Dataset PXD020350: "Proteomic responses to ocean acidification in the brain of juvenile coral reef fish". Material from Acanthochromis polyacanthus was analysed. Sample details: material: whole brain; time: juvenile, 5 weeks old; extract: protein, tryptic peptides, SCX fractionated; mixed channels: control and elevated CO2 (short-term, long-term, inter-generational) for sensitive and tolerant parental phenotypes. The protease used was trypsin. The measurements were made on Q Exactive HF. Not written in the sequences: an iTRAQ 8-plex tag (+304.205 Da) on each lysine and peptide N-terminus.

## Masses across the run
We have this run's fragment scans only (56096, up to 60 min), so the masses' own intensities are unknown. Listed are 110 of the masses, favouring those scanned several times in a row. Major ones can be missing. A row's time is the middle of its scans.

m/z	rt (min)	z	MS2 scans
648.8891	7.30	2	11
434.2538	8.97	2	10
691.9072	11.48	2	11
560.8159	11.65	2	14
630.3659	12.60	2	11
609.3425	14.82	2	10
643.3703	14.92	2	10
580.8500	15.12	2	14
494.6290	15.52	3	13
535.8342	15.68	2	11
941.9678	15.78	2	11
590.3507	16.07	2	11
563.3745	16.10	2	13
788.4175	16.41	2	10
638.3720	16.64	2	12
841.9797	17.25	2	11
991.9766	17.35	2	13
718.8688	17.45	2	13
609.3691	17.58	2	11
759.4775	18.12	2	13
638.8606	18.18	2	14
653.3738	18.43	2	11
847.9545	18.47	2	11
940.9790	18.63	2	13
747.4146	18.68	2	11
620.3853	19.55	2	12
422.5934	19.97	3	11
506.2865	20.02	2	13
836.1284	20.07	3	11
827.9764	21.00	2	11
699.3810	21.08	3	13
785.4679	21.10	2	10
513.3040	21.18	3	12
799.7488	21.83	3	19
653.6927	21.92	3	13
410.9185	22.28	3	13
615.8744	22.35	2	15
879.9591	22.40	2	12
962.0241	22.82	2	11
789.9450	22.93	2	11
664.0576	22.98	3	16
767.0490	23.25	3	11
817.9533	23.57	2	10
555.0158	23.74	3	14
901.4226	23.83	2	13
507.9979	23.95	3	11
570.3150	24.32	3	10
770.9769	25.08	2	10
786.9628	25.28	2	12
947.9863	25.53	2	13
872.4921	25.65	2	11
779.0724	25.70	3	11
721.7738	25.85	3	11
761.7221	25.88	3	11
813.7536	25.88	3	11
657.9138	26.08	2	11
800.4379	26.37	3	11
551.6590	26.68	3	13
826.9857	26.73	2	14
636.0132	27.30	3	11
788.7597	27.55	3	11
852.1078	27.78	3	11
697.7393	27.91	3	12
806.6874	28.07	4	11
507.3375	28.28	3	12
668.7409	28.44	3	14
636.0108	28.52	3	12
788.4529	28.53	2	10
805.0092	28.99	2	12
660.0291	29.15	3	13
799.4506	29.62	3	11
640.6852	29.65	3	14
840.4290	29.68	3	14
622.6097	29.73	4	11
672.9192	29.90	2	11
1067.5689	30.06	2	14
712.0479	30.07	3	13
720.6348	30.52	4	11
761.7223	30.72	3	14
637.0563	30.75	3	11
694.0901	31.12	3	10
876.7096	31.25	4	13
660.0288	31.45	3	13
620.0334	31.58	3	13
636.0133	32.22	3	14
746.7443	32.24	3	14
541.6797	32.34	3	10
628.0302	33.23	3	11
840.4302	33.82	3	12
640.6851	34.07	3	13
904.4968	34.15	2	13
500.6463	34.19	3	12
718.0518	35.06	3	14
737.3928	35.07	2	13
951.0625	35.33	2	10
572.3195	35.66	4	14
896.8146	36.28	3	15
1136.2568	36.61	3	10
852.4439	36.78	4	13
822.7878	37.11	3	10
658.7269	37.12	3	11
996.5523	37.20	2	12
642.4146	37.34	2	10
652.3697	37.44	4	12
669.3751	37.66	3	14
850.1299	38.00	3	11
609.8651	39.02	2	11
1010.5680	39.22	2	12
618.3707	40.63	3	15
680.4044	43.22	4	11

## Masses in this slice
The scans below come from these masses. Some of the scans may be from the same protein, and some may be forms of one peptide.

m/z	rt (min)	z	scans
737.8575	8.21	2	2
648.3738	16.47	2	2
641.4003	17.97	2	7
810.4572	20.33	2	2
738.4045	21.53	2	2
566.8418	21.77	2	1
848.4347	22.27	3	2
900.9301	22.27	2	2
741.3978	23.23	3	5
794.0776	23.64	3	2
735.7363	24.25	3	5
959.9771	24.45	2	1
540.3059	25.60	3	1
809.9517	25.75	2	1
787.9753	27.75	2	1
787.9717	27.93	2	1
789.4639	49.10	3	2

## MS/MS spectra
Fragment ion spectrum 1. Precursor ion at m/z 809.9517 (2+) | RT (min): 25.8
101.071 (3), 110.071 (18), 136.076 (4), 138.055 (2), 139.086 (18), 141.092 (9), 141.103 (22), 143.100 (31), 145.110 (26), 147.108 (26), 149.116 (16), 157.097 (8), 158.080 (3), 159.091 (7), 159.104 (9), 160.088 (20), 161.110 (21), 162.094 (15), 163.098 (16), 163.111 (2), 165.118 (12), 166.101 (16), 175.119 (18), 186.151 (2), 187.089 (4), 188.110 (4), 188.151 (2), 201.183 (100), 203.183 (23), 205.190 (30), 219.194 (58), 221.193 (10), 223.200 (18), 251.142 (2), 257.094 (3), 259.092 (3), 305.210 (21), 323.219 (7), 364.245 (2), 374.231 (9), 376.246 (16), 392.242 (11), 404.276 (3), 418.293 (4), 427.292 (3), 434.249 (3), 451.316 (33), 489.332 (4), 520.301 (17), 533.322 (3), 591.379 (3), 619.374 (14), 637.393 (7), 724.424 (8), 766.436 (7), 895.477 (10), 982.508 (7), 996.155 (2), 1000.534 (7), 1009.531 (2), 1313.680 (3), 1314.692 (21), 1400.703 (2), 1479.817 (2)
Likeliest peptide: SQVFESWK, confident
From: Scavenger receptor class B, member 2a (A0A3Q1EHU7)
Assignments: 101.071 [immonium Q], 159.091 [immonium W], 305.210 [whole tag], 364.245 [a1], 392.242 [b1], 451.316 [y1], 520.301 [b2], 591.379 [a3], 619.374 [b3], 637.393 [y2], 724.424 [y3], 766.436 [b4], 895.477 [b5], 982.508 [b6], 1000.534 [y5]

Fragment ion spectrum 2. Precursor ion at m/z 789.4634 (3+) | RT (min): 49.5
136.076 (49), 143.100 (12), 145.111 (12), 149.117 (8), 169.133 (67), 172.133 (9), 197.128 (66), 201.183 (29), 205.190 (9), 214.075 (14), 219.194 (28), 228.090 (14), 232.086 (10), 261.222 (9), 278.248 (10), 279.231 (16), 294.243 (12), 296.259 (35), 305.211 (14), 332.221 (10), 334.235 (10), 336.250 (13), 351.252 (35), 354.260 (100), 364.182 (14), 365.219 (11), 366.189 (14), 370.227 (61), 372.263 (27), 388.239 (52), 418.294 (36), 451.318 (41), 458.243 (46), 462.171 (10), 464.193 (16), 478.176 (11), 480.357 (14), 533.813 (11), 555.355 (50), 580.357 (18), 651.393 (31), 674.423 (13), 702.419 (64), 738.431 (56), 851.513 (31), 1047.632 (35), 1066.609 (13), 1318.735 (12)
Likeliest peptide: no confident match

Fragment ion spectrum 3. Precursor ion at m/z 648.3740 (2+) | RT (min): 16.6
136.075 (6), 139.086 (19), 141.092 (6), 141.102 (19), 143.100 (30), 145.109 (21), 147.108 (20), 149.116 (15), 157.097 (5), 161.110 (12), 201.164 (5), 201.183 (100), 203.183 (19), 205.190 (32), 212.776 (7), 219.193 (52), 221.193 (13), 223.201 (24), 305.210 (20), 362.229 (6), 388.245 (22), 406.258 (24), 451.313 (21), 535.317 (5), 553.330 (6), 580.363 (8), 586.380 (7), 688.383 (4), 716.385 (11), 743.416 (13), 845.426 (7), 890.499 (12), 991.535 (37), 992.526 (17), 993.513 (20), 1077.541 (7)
Likeliest peptide: unassigned

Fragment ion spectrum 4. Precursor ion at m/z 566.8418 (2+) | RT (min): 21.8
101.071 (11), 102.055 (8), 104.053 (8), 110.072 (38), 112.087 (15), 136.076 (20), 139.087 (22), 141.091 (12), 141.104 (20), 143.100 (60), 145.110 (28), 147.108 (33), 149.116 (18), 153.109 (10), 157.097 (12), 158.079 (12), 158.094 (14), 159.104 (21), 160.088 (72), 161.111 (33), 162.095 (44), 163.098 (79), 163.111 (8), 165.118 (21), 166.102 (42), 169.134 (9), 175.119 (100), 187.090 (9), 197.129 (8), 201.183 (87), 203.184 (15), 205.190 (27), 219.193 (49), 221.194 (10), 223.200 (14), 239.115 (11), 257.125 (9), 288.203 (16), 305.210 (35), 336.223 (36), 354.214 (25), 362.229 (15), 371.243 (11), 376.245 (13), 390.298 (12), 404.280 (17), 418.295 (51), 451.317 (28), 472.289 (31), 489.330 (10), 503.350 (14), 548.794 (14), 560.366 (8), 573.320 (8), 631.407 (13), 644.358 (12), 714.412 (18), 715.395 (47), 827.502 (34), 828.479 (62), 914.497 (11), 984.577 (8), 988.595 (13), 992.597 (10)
Likeliest peptide: IAAAMPVR, confident
From: SNW domain-containing protein 1 (A0A3Q1FWG9)
Assignments: 104.053 [immonium M], 112.087 [immonium R-NH3], 158.094 [y1-NH3], 175.119 [y1], 305.210 [whole tag], 354.214 [y3-NH3], 371.243 [y3], 390.298 [a1], 418.295 [b1], 489.330 [b2], 560.366 [b3], 573.320 [y5], 631.407 [b4], 644.358 [y6], 715.395 [y7]

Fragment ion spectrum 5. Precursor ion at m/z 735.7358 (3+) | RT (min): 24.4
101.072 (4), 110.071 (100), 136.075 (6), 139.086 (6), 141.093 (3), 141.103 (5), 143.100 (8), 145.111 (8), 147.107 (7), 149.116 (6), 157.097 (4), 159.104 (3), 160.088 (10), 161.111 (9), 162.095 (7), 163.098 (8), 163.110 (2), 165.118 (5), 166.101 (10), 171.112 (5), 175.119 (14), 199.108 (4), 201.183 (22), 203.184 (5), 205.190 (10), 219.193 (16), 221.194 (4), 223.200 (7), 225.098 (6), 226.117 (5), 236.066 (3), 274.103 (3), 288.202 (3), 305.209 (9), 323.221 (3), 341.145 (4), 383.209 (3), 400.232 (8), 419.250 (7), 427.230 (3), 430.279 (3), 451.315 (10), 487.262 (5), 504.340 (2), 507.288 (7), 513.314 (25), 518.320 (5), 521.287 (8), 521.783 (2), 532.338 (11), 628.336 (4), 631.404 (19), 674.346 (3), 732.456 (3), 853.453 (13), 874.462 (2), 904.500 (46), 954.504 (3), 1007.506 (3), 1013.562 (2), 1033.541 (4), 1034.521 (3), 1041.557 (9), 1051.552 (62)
Likeliest peptide: NLVTGDHIPTPQDLPQR, confident
From: Alpha-endosulfine (ENSA, A0A3Q1ENC0)
Assignments: 101.072 [immonium Q], 110.071 [immonium H], 171.112 [PT-CO internal], 175.119 [y1], 199.108 [PT internal], 226.117 [PQ internal], 274.103 [TGD internal], 341.145 [PQD internal], 383.209 [y3-NH3], 400.232 [y3], 419.250 [b1], 427.230 [y7 2+], 504.340 [a2], 513.314 [y4], 521.287 [b7 2+], 532.338 [b2], 628.336 [y5], 631.404 [b3], 732.456 [b4], 853.453 [y7], 904.500 [b6], 954.504 [y8], 1013.562 [a7], 1033.541 [y9-H2O], 1034.521 [y9-NH3], 1041.557 [b7], 1051.552 [y9]

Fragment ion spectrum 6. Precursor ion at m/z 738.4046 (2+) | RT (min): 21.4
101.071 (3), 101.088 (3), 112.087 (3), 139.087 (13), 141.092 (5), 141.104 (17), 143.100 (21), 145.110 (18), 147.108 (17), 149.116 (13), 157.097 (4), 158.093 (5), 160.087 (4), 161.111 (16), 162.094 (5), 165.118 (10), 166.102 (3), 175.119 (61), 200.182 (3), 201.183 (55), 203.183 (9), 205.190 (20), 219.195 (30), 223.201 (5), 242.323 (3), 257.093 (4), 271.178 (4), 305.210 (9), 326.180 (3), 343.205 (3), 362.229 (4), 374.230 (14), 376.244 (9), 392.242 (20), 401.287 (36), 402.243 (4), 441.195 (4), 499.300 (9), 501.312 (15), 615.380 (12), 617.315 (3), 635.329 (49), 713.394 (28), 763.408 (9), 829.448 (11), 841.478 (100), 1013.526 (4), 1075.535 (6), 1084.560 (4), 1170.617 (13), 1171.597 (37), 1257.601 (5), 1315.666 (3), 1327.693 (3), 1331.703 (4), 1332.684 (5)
Likeliest peptide: SAGDPEVDIIR, confident
From: Scavenger receptor class B, member 2a (A0A3Q1EHU7)
Assignments: 112.087 [immonium R-NH3], 158.093 [y1-NH3], 175.119 [y1], 271.178 [y2-NH3], 305.210 [whole tag], 392.242 [b1], 401.287 [y3], 441.195 [DPEV internal], 615.380 [y5], 617.315 [b4-H2O], 635.329 [b4], 841.478 [y7], 1013.526 [y9], 1084.560 [y10]

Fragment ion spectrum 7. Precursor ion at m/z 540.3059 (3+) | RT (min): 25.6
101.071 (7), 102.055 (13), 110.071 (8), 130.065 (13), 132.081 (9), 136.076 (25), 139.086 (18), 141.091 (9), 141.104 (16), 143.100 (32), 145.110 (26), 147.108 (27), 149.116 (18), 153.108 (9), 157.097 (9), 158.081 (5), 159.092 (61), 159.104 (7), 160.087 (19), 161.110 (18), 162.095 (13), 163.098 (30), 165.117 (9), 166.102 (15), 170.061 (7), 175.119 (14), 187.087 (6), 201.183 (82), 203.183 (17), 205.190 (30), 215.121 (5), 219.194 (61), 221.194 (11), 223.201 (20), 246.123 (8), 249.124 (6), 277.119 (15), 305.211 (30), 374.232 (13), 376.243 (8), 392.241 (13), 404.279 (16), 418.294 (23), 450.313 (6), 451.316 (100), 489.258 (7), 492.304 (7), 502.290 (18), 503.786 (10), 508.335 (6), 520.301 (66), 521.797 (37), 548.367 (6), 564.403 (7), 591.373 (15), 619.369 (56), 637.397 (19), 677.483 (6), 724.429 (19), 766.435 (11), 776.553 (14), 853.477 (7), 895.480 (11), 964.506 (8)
Same neutral mass as scan 1, in a different charge state and at about the same time. Recurring here: scan 1's b1, b2, b3, b4, b5, y1, y2 and y3.
Likeliest peptide: SQVFESWK, confident
From: Scavenger receptor class B, member 2a (A0A3Q1EHU7)
Assignments: 101.071 [immonium Q], 102.055 [immonium E], 159.092 [immonium W], 305.211 [whole tag], 392.241 [b1], 451.316 [y1], 492.304 [a2], 502.290 [b2-H2O], 520.301 [b2], 591.373 [a3], 619.369 [b3], 637.397 [y2], 724.429 [y3], 766.435 [b4], 853.477 [y4], 895.480 [b5], 964.506 [b6-H2O]

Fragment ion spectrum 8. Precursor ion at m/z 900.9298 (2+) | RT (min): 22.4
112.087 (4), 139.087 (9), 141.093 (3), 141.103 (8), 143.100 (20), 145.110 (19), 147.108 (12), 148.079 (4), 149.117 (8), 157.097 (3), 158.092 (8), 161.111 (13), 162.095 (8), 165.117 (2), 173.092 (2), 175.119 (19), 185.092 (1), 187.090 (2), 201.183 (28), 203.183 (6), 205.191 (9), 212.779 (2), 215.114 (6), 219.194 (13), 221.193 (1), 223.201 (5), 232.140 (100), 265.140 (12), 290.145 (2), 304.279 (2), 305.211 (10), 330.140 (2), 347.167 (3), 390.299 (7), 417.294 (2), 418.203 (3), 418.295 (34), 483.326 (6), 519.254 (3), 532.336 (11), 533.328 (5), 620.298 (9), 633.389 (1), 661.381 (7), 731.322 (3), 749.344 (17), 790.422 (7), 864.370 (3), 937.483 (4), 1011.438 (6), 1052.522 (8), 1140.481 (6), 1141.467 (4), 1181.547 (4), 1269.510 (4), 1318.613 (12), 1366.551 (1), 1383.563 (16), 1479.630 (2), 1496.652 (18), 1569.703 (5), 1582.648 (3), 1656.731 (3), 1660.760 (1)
Likeliest peptide: LNEEFDETTADGR, confident
From: Cellular retinoic acid-binding protein 1 (A0A3Q1F393)
Assignments: 112.087 [immonium R-NH3], 158.092 [y1-NH3], 173.092 [TA internal], 175.119 [y1], 215.114 [y2-NH3], 232.140 [y2], 305.211 [whole tag], 330.140 [y3-NH3], 347.167 [y3], 390.299 [a1], 418.203 [y4], 418.295 [b1], 519.254 [y5], 532.336 [b2], 620.298 [y6], 633.389 [a3], 661.381 [b3], 731.322 [y7-H2O], 749.344 [y7], 790.422 [b4], 864.370 [y8], 937.483 [b5], 1011.438 [y9], 1052.522 [b6], 1140.481 [y10], 1181.547 [b7], 1269.510 [y11], 1366.551 [y12-NH3], 1383.563 [y12], 1569.703 [b11]

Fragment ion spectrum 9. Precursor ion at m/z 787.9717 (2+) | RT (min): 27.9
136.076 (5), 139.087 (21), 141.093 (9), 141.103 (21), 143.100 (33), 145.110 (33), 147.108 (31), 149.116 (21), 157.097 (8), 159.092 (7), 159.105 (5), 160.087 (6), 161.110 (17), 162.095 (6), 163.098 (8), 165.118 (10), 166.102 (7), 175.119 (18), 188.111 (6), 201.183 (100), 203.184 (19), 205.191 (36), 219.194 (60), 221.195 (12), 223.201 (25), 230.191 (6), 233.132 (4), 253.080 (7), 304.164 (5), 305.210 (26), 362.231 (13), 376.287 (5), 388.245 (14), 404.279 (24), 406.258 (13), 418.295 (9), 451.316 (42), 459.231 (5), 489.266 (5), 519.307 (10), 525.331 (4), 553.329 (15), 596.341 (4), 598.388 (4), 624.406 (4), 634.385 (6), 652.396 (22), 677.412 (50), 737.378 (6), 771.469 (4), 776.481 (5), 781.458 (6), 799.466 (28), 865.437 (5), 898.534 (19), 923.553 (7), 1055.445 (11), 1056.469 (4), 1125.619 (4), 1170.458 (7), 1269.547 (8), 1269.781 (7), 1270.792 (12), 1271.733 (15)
Likeliest peptide: TFVFVPEK, confident
From: Scavenger receptor class B, member 2a (A0A3Q1EHU7)
Assignments: 305.210 [whole tag], 406.258 [b1], 451.316 [y1], 525.331 [a2], 553.329 [b2], 624.406 [a3], 634.385 [b3-H2O], 652.396 [b3], 677.412 [y3], 771.469 [a4], 776.481 [y4], 781.458 [b4-H2O], 799.466 [b4], 898.534 [b5], 923.553 [y5]

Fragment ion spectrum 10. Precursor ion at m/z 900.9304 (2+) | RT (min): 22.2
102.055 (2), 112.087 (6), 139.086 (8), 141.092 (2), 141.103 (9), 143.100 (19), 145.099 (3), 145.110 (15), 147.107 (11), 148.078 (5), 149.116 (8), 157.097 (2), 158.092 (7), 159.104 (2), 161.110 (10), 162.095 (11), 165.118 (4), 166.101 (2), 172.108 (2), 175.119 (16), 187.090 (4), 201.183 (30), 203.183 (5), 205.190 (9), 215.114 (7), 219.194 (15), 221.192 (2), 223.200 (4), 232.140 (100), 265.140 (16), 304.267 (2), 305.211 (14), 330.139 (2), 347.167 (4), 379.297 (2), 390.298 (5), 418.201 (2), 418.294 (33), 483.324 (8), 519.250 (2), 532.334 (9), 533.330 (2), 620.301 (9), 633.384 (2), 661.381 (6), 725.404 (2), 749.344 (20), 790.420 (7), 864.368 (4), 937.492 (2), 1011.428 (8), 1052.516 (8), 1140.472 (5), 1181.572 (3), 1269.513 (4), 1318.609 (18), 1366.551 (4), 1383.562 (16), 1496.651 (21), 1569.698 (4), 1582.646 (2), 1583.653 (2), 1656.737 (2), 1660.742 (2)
The same precursor as scan 8 and at about the same time. The peaks in common include scan 8's y5, y6, y7, y8, y9, y10, y11 and y12.
Likeliest peptide: LNEEFDETTADGR, confident
From: Cellular retinoic acid-binding protein 1 (A0A3Q1F393)
Assignments: 102.055 [immonium E], 112.087 [immonium R-NH3], 158.092 [y1-NH3], 175.119 [y1], 215.114 [y2-NH3], 232.140 [y2], 305.211 [whole tag], 330.139 [y3-NH3], 347.167 [y3], 390.298 [a1], 418.201 [y4], 418.294 [b1], 519.250 [y5], 532.334 [b2], 620.301 [y6], 633.384 [a3], 661.381 [b3], 749.344 [y7], 790.420 [b4], 864.368 [y8], 937.492 [b5], 1011.428 [y9], 1052.516 [b6], 1140.472 [y10], 1181.572 [b7], 1269.513 [y11], 1366.551 [y12-NH3], 1383.562 [y12], 1569.698 [b11]

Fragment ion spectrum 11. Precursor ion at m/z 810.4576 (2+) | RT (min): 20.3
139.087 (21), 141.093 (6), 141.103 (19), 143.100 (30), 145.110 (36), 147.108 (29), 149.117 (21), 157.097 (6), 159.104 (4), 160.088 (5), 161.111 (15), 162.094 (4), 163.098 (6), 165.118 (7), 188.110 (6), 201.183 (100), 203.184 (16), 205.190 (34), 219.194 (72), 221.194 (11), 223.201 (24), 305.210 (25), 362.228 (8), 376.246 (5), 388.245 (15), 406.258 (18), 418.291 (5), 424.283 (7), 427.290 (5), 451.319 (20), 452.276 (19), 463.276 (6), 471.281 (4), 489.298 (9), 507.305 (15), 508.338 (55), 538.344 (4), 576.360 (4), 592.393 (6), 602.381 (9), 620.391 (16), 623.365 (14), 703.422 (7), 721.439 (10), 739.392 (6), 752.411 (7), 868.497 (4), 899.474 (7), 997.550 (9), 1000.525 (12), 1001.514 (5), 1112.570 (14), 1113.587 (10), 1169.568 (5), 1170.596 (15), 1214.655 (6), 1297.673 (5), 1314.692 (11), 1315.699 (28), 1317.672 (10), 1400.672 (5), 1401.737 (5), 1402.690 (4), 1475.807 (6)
Likeliest peptide: TTITFEN[+0.9840]GK, confident
From: Cellular retinoic acid-binding protein 1 (A0A3Q1F393)
Assignments: 305.210 [whole tag], 406.258 [b1], 451.319 [y1], 489.298 [b2-H2O], 507.305 [b2], 508.338 [y2], 592.393 [a3], 602.381 [b3-H2O], 620.391 [b3], 623.365 [y3], 703.422 [b4-H2O], 721.439 [b4], 752.411 [y4], 868.497 [b5], 899.474 [y5], 997.550 [b6], 1000.525 [y6], 1112.570 [b7], 1214.655 [y8]

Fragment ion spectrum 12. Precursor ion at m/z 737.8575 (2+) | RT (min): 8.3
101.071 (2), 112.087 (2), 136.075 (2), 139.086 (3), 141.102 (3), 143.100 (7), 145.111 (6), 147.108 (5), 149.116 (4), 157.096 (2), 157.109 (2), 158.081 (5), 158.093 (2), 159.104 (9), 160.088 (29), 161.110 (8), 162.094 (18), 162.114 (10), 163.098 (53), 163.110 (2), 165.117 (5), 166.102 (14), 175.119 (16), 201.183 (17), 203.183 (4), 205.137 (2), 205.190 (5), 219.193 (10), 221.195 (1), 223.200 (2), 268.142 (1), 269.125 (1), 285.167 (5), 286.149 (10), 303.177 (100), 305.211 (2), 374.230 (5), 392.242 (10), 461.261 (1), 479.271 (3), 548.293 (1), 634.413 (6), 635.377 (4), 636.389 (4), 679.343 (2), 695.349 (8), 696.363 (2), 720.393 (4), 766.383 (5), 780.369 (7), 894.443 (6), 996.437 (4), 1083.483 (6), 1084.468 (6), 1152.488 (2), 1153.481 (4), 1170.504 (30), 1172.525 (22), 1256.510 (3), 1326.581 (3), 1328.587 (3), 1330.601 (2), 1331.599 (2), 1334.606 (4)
Likeliest peptide: SSSEAQYDQR, confident
From: SNW domain-containing protein 1 (A0A3Q1FWG9)
Assignments: 101.071 [immonium Q], 112.087 [immonium R-NH3], 136.075 [immonium Y], 157.109 [y1-H2O], 158.093 [y1-NH3], 175.119 [y1], 285.167 [y2-H2O], 286.149 [y2-NH3], 303.177 [y2], 305.211 [whole tag], 392.242 [b1], 461.261 [b2-H2O], 479.271 [b2], 548.293 [b3-H2O], 695.349 [b4], 766.383 [b5], 780.369 [y6], 894.443 [b6], 996.437 [y8], 1083.483 [y9], 1172.525 [b8]

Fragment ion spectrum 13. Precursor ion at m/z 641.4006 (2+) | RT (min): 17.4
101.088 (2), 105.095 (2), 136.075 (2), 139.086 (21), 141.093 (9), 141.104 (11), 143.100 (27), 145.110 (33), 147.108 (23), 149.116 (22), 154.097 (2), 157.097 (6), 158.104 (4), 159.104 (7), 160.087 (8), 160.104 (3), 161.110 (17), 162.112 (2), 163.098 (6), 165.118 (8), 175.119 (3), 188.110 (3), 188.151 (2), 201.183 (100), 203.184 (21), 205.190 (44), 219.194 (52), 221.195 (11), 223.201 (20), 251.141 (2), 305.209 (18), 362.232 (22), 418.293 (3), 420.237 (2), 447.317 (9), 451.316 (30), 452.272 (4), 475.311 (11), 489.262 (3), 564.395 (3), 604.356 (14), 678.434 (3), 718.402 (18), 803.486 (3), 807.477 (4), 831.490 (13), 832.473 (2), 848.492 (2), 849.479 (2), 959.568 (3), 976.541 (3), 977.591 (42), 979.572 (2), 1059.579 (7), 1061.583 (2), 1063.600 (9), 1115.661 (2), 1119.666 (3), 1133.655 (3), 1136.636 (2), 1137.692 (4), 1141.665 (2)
Likeliest peptide: GLGGEIK, doubtful
From: Uncharacterized protein (A0A3Q1G6D9), if the peptide is right
Assignments: 305.209 [whole tag], 362.232 [b1], 447.317 [a2], 451.316 [y1], 452.272 [y6-NH3 2+], 475.311 [b2], 564.395 [y2], 718.402 [b5], 803.486 [a6], 807.477 [y5], 831.490 [b6]

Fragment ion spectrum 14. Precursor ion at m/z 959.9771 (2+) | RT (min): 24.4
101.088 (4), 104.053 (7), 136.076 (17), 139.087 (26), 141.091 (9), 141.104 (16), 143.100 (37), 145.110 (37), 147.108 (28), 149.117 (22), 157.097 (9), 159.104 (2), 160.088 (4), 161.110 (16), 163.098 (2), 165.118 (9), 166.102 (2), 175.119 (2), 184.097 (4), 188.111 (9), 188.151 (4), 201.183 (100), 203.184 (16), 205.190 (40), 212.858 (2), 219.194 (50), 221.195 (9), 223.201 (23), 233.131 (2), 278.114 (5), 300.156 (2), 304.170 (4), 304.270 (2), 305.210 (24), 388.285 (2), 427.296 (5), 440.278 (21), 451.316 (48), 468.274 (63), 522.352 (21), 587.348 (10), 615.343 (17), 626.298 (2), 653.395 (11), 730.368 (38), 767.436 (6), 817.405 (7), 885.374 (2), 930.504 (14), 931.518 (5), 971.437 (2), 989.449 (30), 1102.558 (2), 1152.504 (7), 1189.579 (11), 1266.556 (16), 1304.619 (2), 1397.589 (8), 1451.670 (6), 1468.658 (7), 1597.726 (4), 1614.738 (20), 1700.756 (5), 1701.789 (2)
Likeliest peptide: YFDSGDYNMAK, confident
From: Alpha-endosulfine (ENSA, A0A3Q1ENC0)
Assignments: 104.053 [immonium M], 136.076 [immonium Y], 305.210 [whole tag], 440.278 [a1], 451.316 [y1], 468.274 [b1], 522.352 [y2], 587.348 [a2], 615.343 [b2], 653.395 [y3], 730.368 [b3], 767.436 [y4], 817.405 [b4], 930.504 [y5], 971.437 [b6-H2O], 989.449 [b6], 1102.558 [y7], 1152.504 [b7], 1189.579 [y8], 1266.556 [b8], 1304.619 [y9], 1397.589 [b9], 1451.670 [y10]

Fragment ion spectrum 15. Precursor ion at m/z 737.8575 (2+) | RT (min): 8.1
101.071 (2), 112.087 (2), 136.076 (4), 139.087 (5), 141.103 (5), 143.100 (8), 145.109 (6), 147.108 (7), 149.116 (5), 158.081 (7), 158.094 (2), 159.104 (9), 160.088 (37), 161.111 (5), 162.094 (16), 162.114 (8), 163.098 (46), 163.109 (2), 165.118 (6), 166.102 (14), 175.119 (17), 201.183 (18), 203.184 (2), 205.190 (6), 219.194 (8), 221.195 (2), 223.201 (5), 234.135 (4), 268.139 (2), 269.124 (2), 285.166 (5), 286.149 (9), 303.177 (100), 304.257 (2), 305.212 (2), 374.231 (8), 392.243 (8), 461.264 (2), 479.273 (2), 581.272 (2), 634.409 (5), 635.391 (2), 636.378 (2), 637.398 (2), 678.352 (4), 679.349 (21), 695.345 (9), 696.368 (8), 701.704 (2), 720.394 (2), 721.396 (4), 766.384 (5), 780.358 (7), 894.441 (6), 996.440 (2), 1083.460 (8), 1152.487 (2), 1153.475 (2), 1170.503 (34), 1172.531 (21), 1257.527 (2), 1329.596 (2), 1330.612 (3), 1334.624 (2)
Same precursor as scan 12 and at about the same time. Shared peaks include that scan's b5, b6, b8, y1, y2, y6, y8 and y9.
Likeliest peptide: SSSEAQYDQR, confident
From: SNW domain-containing protein 1 (A0A3Q1FWG9)
Assignments: 101.071 [immonium Q], 112.087 [immonium R-NH3], 136.076 [immonium Y], 158.094 [y1-NH3], 175.119 [y1], 285.166 [y2-H2O], 286.149 [y2-NH3], 303.177 [y2], 305.212 [whole tag], 392.243 [b1], 461.264 [b2-H2O], 479.273 [b2], 581.272 [y4], 695.345 [b4], 766.384 [b5], 780.358 [y6], 894.441 [b6], 996.440 [y8], 1083.460 [y9], 1172.531 [b8]

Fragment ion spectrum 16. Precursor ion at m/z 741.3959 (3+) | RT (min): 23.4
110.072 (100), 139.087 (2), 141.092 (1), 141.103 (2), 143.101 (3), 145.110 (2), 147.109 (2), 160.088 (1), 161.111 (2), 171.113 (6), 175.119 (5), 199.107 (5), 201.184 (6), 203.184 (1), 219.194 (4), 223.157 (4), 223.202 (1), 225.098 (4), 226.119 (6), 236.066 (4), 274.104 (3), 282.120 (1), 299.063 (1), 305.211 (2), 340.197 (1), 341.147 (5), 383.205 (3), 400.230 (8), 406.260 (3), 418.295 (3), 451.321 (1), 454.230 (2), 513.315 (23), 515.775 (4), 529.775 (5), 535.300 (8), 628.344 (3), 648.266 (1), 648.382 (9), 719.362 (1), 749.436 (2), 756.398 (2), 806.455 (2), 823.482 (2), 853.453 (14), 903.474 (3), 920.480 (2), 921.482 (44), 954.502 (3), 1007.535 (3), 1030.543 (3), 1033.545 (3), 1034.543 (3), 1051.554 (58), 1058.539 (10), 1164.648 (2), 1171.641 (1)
Likeliest peptide: TEITGDHIPTPQDLPQR, confident
From: a variant or close relative of Alpha-endosulfine (ENSA, A0A3Q1ENC0)
Assignments: 110.072 [immonium H], 171.113 [PT-CO internal], 175.119 [y1], 199.107 [PT internal], 226.119 [PQ internal], 274.104 [TGD internal], 305.211 [whole tag], 341.147 [PQD internal], 383.205 [y3-NH3], 400.230 [y3], 406.260 [b1], 454.230 [PQDL internal], 513.315 [y4], 529.775 [b7 2+], 535.300 [b2], 628.344 [y5], 648.382 [b3], 749.436 [b4], 756.398 [y6], 806.455 [b5], 853.453 [y7], 903.474 [b6-H2O], 921.482 [b6], 954.502 [y8], 1030.543 [a7], 1033.545 [y9-H2O], 1034.543 [y9-H2O 13C], 1051.554 [y9], 1058.539 [b7], 1164.648 [y10], 1171.641 [b8]

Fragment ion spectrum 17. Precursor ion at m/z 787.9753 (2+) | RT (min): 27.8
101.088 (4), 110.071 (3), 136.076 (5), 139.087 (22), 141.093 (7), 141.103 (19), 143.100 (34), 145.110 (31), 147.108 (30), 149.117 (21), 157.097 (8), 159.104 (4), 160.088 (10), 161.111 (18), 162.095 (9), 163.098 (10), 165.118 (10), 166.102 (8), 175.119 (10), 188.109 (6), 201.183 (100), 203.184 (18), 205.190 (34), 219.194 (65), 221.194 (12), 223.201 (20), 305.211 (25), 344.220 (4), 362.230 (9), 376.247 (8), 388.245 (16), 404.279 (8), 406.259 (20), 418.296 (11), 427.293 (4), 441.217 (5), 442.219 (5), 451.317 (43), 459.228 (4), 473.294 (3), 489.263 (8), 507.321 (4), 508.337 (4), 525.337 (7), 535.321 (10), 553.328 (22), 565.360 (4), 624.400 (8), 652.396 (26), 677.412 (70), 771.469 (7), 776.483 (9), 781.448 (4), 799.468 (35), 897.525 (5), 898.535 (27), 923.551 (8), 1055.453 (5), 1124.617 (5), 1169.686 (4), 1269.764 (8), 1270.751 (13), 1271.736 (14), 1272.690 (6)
Same precursor as scan 9 and at about the same time. Recurring here: that scan's b2, b3, b4, b5, y1, y3, y4 and y5.
Likeliest peptide: TFVFVPEK, confident
From: Scavenger receptor class B, member 2a (A0A3Q1EHU7)
Assignments: 305.211 [whole tag], 406.259 [b1], 451.317 [y1], 525.337 [a2], 535.321 [b2-H2O], 553.328 [b2], 624.400 [a3], 652.396 [b3], 677.412 [y3], 771.469 [a4], 776.483 [y4], 781.448 [b4-H2O], 799.468 [b4], 898.535 [b5], 923.551 [y5], 1124.617 [b7], 1169.686 [y7]

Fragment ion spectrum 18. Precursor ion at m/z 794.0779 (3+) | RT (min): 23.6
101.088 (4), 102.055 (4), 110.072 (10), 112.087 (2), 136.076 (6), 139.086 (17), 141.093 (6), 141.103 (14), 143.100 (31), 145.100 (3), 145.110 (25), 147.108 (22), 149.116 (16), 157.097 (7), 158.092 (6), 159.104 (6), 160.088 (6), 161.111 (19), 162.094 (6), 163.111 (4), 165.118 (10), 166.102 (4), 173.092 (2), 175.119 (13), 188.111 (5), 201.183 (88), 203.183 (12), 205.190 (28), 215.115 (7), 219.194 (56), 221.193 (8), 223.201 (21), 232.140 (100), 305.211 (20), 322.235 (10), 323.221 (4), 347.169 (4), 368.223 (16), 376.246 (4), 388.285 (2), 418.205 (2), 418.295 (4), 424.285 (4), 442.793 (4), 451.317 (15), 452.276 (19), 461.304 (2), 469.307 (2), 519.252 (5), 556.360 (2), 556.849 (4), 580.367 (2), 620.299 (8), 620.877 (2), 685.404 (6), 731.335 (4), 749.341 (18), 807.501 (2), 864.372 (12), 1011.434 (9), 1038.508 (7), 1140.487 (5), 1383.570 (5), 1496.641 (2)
Relative to scan 10, the neutral mass is about 579.37 Da heavier. The peaks in common include scan 10's y4, y5, y6, y7, y8, y9, y10 and y12.
Likeliest peptide: FKLNEEFDETTADGR, confident
From: Cellular retinoic acid-binding protein 1 (A0A3Q1F393)
Assignments: 102.055 [immonium E], 112.087 [immonium R-NH3], 158.092 [y1-NH3], 175.119 [y1], 215.115 [y2-NH3], 232.140 [y2], 305.211 [whole tag], 347.169 [y3], 418.205 [y4], 424.285 [a1], 442.793 [b2 2+], 452.276 [b1], 519.252 [y5], 556.360 [b4 2+], 620.299 [y6], 620.877 [b5 2+], 685.404 [b6 2+], 731.335 [y7-H2O], 749.341 [y7], 864.372 [y8], 1011.434 [y9], 1140.487 [y10], 1383.570 [y12], 1496.641 [y13]

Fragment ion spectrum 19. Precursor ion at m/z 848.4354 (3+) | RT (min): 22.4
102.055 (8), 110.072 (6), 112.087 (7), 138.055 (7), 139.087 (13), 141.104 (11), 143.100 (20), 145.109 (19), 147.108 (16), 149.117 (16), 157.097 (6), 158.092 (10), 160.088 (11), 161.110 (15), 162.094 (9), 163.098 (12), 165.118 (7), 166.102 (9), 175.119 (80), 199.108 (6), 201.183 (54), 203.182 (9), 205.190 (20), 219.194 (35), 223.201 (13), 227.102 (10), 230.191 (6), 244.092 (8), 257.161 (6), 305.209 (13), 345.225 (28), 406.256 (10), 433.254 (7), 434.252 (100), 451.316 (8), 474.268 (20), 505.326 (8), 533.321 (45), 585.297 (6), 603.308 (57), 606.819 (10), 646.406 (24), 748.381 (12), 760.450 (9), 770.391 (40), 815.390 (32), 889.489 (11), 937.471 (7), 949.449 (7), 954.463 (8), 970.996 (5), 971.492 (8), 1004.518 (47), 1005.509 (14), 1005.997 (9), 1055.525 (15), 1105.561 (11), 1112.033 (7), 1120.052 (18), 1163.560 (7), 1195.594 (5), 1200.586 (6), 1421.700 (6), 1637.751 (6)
Likeliest peptide: EVLNEDTPELQRPDEEAVR, confident
From: SNW domain-containing protein 1 (A0A3Q1FWG9)
Assignments: 102.055 [immonium E], 112.087 [immonium R-NH3], 158.092 [y1-NH3], 175.119 [y1], 199.108 [TP internal], 227.102 [PE internal], 244.092 [NE internal], 257.161 [y2-NH3], 345.225 [y3], 406.256 [a1], 434.252 [b1], 474.268 [y4], 505.326 [a2], 533.321 [b2], 585.297 [y5-H2O], 603.308 [y5], 606.819 [y10 2+], 646.406 [b3], 760.450 [b4], 770.391 [y13 2+], 815.390 [y7], 889.489 [b5], 949.449 [y16 2+], 954.463 [y8-NH3], 970.996 [b14 2+], 971.492 [y8], 1004.518 [b6], 1005.997 [y17 2+], 1055.525 [y18 2+], 1105.561 [b7], 1195.594 [y10-NH3], 1421.700 [y12-NH3]

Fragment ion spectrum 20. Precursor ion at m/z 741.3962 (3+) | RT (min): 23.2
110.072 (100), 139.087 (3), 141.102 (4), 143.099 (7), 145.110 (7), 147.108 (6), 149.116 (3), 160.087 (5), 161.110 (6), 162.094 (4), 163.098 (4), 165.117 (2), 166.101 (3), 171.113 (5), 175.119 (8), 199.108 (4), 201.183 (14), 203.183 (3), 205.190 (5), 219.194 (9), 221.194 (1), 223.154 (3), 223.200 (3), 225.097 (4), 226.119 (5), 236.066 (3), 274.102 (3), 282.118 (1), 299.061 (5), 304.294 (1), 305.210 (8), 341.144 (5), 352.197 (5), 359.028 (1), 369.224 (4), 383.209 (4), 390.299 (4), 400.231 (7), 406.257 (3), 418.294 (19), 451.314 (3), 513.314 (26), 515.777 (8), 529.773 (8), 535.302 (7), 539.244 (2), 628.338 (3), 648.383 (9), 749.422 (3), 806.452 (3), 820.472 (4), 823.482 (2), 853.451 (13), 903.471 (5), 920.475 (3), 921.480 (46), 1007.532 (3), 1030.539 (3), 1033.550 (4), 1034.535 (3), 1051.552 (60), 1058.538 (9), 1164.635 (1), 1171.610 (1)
Same precursor as scan 16 and at about the same time. The peaks in common include scan 16's b7 2+, y1, y3, y4, y5, y7, y9 and y10.
Likeliest peptide: TEITGDHIPTPQDLPQR, confident
From: a variant or close relative of Alpha-endosulfine (ENSA, A0A3Q1ENC0)
Assignments: 110.072 [immonium H], 171.113 [PT-CO internal], 175.119 [y1], 199.108 [PT internal], 226.119 [PQ internal], 274.102 [TGD internal], 305.210 [whole tag], 341.144 [PQD internal], 400.231 [y3], 406.257 [b1], 513.314 [y4], 529.773 [b7 2+], 535.302 [b2], 539.244 [PTPQD internal], 628.338 [y5], 648.383 [b3], 749.422 [b4], 806.452 [b5], 853.451 [y7], 903.471 [b6-H2O], 921.480 [b6], 1030.539 [a7], 1033.550 [y9-H2O], 1034.535 [y9-NH3], 1051.552 [y9], 1058.538 [b7], 1164.635 [y10], 1171.610 [b8]

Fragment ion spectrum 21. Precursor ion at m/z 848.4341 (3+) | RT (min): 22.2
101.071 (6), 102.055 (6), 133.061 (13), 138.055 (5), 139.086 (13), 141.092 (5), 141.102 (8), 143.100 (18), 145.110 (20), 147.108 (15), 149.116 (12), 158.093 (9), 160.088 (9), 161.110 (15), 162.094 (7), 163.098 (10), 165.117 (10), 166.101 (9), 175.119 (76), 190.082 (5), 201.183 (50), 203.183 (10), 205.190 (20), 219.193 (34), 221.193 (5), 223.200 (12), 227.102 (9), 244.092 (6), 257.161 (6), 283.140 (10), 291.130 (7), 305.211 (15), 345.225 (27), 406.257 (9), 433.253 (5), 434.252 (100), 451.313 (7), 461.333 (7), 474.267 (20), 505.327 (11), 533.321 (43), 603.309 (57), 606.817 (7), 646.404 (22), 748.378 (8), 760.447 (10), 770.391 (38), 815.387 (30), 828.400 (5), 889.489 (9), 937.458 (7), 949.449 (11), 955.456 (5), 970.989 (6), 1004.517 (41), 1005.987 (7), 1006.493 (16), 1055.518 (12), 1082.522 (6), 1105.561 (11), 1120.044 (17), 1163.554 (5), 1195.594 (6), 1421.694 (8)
Same precursor as scan 19 and at about the same time. Recurring here: scan 19's y4, y5, y7, y10 2+, y13 2+, y16 2+, y17 2+ and y18 2+.
Likeliest peptide: EVLNEDTPELQRPDEEAVR, confident
From: SNW domain-containing protein 1 (A0A3Q1FWG9)
Assignments: 101.071 [immonium Q], 102.055 [immonium E], 158.093 [y1-NH3], 175.119 [y1], 227.102 [PE internal], 244.092 [NE internal], 257.161 [y2-NH3], 305.211 [whole tag], 345.225 [y3], 406.257 [a1], 434.252 [b1], 474.267 [y4], 505.327 [a2], 533.321 [b2], 603.309 [y5], 606.817 [y10 2+], 646.404 [b3], 760.447 [b4], 770.391 [y13 2+], 815.387 [y7], 889.489 [b5], 949.449 [y16 2+], 970.989 [b14 2+], 1004.517 [b6], 1005.987 [y17 2+], 1006.493 [y17 2+ 13C], 1055.518 [y18 2+], 1082.522 [y9-NH3], 1105.561 [b7], 1195.594 [y10-NH3], 1421.694 [y12-NH3]

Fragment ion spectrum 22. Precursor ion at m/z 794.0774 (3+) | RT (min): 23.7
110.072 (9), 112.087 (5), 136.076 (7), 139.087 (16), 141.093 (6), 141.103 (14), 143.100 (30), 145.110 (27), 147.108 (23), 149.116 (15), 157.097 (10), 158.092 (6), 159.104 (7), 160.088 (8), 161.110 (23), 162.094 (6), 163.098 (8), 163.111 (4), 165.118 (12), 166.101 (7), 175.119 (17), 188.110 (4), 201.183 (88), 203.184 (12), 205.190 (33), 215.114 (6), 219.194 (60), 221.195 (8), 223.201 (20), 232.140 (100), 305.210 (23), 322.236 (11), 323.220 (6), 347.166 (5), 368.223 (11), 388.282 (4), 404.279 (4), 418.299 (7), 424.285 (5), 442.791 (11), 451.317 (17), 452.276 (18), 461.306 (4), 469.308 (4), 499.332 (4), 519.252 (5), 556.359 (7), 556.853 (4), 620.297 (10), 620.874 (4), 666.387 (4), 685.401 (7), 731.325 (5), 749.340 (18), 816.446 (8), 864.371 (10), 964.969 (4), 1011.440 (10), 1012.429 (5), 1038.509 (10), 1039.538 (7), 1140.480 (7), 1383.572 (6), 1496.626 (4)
The same precursor as scan 18 and at about the same time. Shared peaks include scan 18's y5, y6, y7, y8, y9, y10, y12 and y13.
Likeliest peptide: FKLNEEFDETTADGR, confident
From: Cellular retinoic acid-binding protein 1 (A0A3Q1F393)
Assignments: 112.087 [immonium R-NH3], 158.092 [y1-NH3], 175.119 [y1], 215.114 [y2-NH3], 232.140 [y2], 305.210 [whole tag], 347.166 [y3], 424.285 [a1], 442.791 [b2 2+], 452.276 [b1], 499.332 [b3 2+], 519.252 [y5], 556.359 [b4 2+], 620.297 [y6], 620.874 [b5 2+], 685.401 [b6 2+], 731.325 [y7-H2O], 749.340 [y7], 816.446 [b8 2+], 864.371 [y8], 964.969 [y14 2+], 1011.440 [y9], 1140.480 [y10], 1383.572 [y12], 1496.626 [y13]

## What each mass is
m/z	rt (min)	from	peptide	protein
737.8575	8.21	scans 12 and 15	SSSEAQYDQR	SNW domain-containing protein 1 (A0A3Q1FWG9)
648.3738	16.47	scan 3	unlabelled	-
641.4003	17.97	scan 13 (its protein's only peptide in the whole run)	GLGGEIK (only a guess)	Uncharacterized protein (A0A3Q1G6D9), if the peptide is right (rests on one peptide)
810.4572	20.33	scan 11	TTITFEN[+0.9840]GK	Cellular retinoic acid-binding protein 1 (A0A3Q1F393)
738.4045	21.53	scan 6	SAGDPEVDIIR	Scavenger receptor class B, member 2a (A0A3Q1EHU7)
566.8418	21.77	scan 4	IAAAMPVR	SNW domain-containing protein 1 (A0A3Q1FWG9)
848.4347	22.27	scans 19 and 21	EVLNEDTPELQRPDEEAVR	SNW domain-containing protein 1 (A0A3Q1FWG9)
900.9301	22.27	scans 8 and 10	LNEEFDETTADGR	Cellular retinoic acid-binding protein 1 (A0A3Q1F393)
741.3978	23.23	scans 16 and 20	TEITGDHIPTPQDLPQR	a variant or close relative of ENSA
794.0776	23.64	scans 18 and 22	FKLNEEFDETTADGR	Cellular retinoic acid-binding protein 1 (A0A3Q1F393)
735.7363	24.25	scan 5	NLVTGDHIPTPQDLPQR	ENSA
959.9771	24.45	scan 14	YFDSGDYNMAK	ENSA
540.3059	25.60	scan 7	SQVFESWK	Scavenger receptor class B, member 2a (A0A3Q1EHU7)
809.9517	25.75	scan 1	SQVFESWK	Scavenger receptor class B, member 2a (A0A3Q1EHU7)
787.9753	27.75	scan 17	TFVFVPEK	Scavenger receptor class B, member 2a (A0A3Q1EHU7)
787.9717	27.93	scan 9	TFVFVPEK	Scavenger receptor class B, member 2a (A0A3Q1EHU7)
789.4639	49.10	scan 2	unlabelled	-

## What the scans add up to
- Scans 1, 6, 7, 9 and 17: 3 peptides of Scavenger receptor class B, member 2a (A0A3Q1EHU7). These scans cover residues 49-56 and 118-136 of its 530 residues.
- Scans 4, 12, 15, 19 and 21: 3 peptides of SNW domain-containing protein 1 (A0A3Q1FWG9). These scans cover residues 123-141, 159-166 and 403-412 of its 536 residues.
- Scans 5, 14, 16 and 20: 3 peptides of Alpha-endosulfine (ENSA, A0A3Q1ENC0) or of its close relatives.
- Scans 8, 10, 11, 18 and 22: 3 peptides of Cellular retinoic acid-binding protein 1 (A0A3Q1F393). These scans cover residues 66-80 and 84-92 of its 134 residues.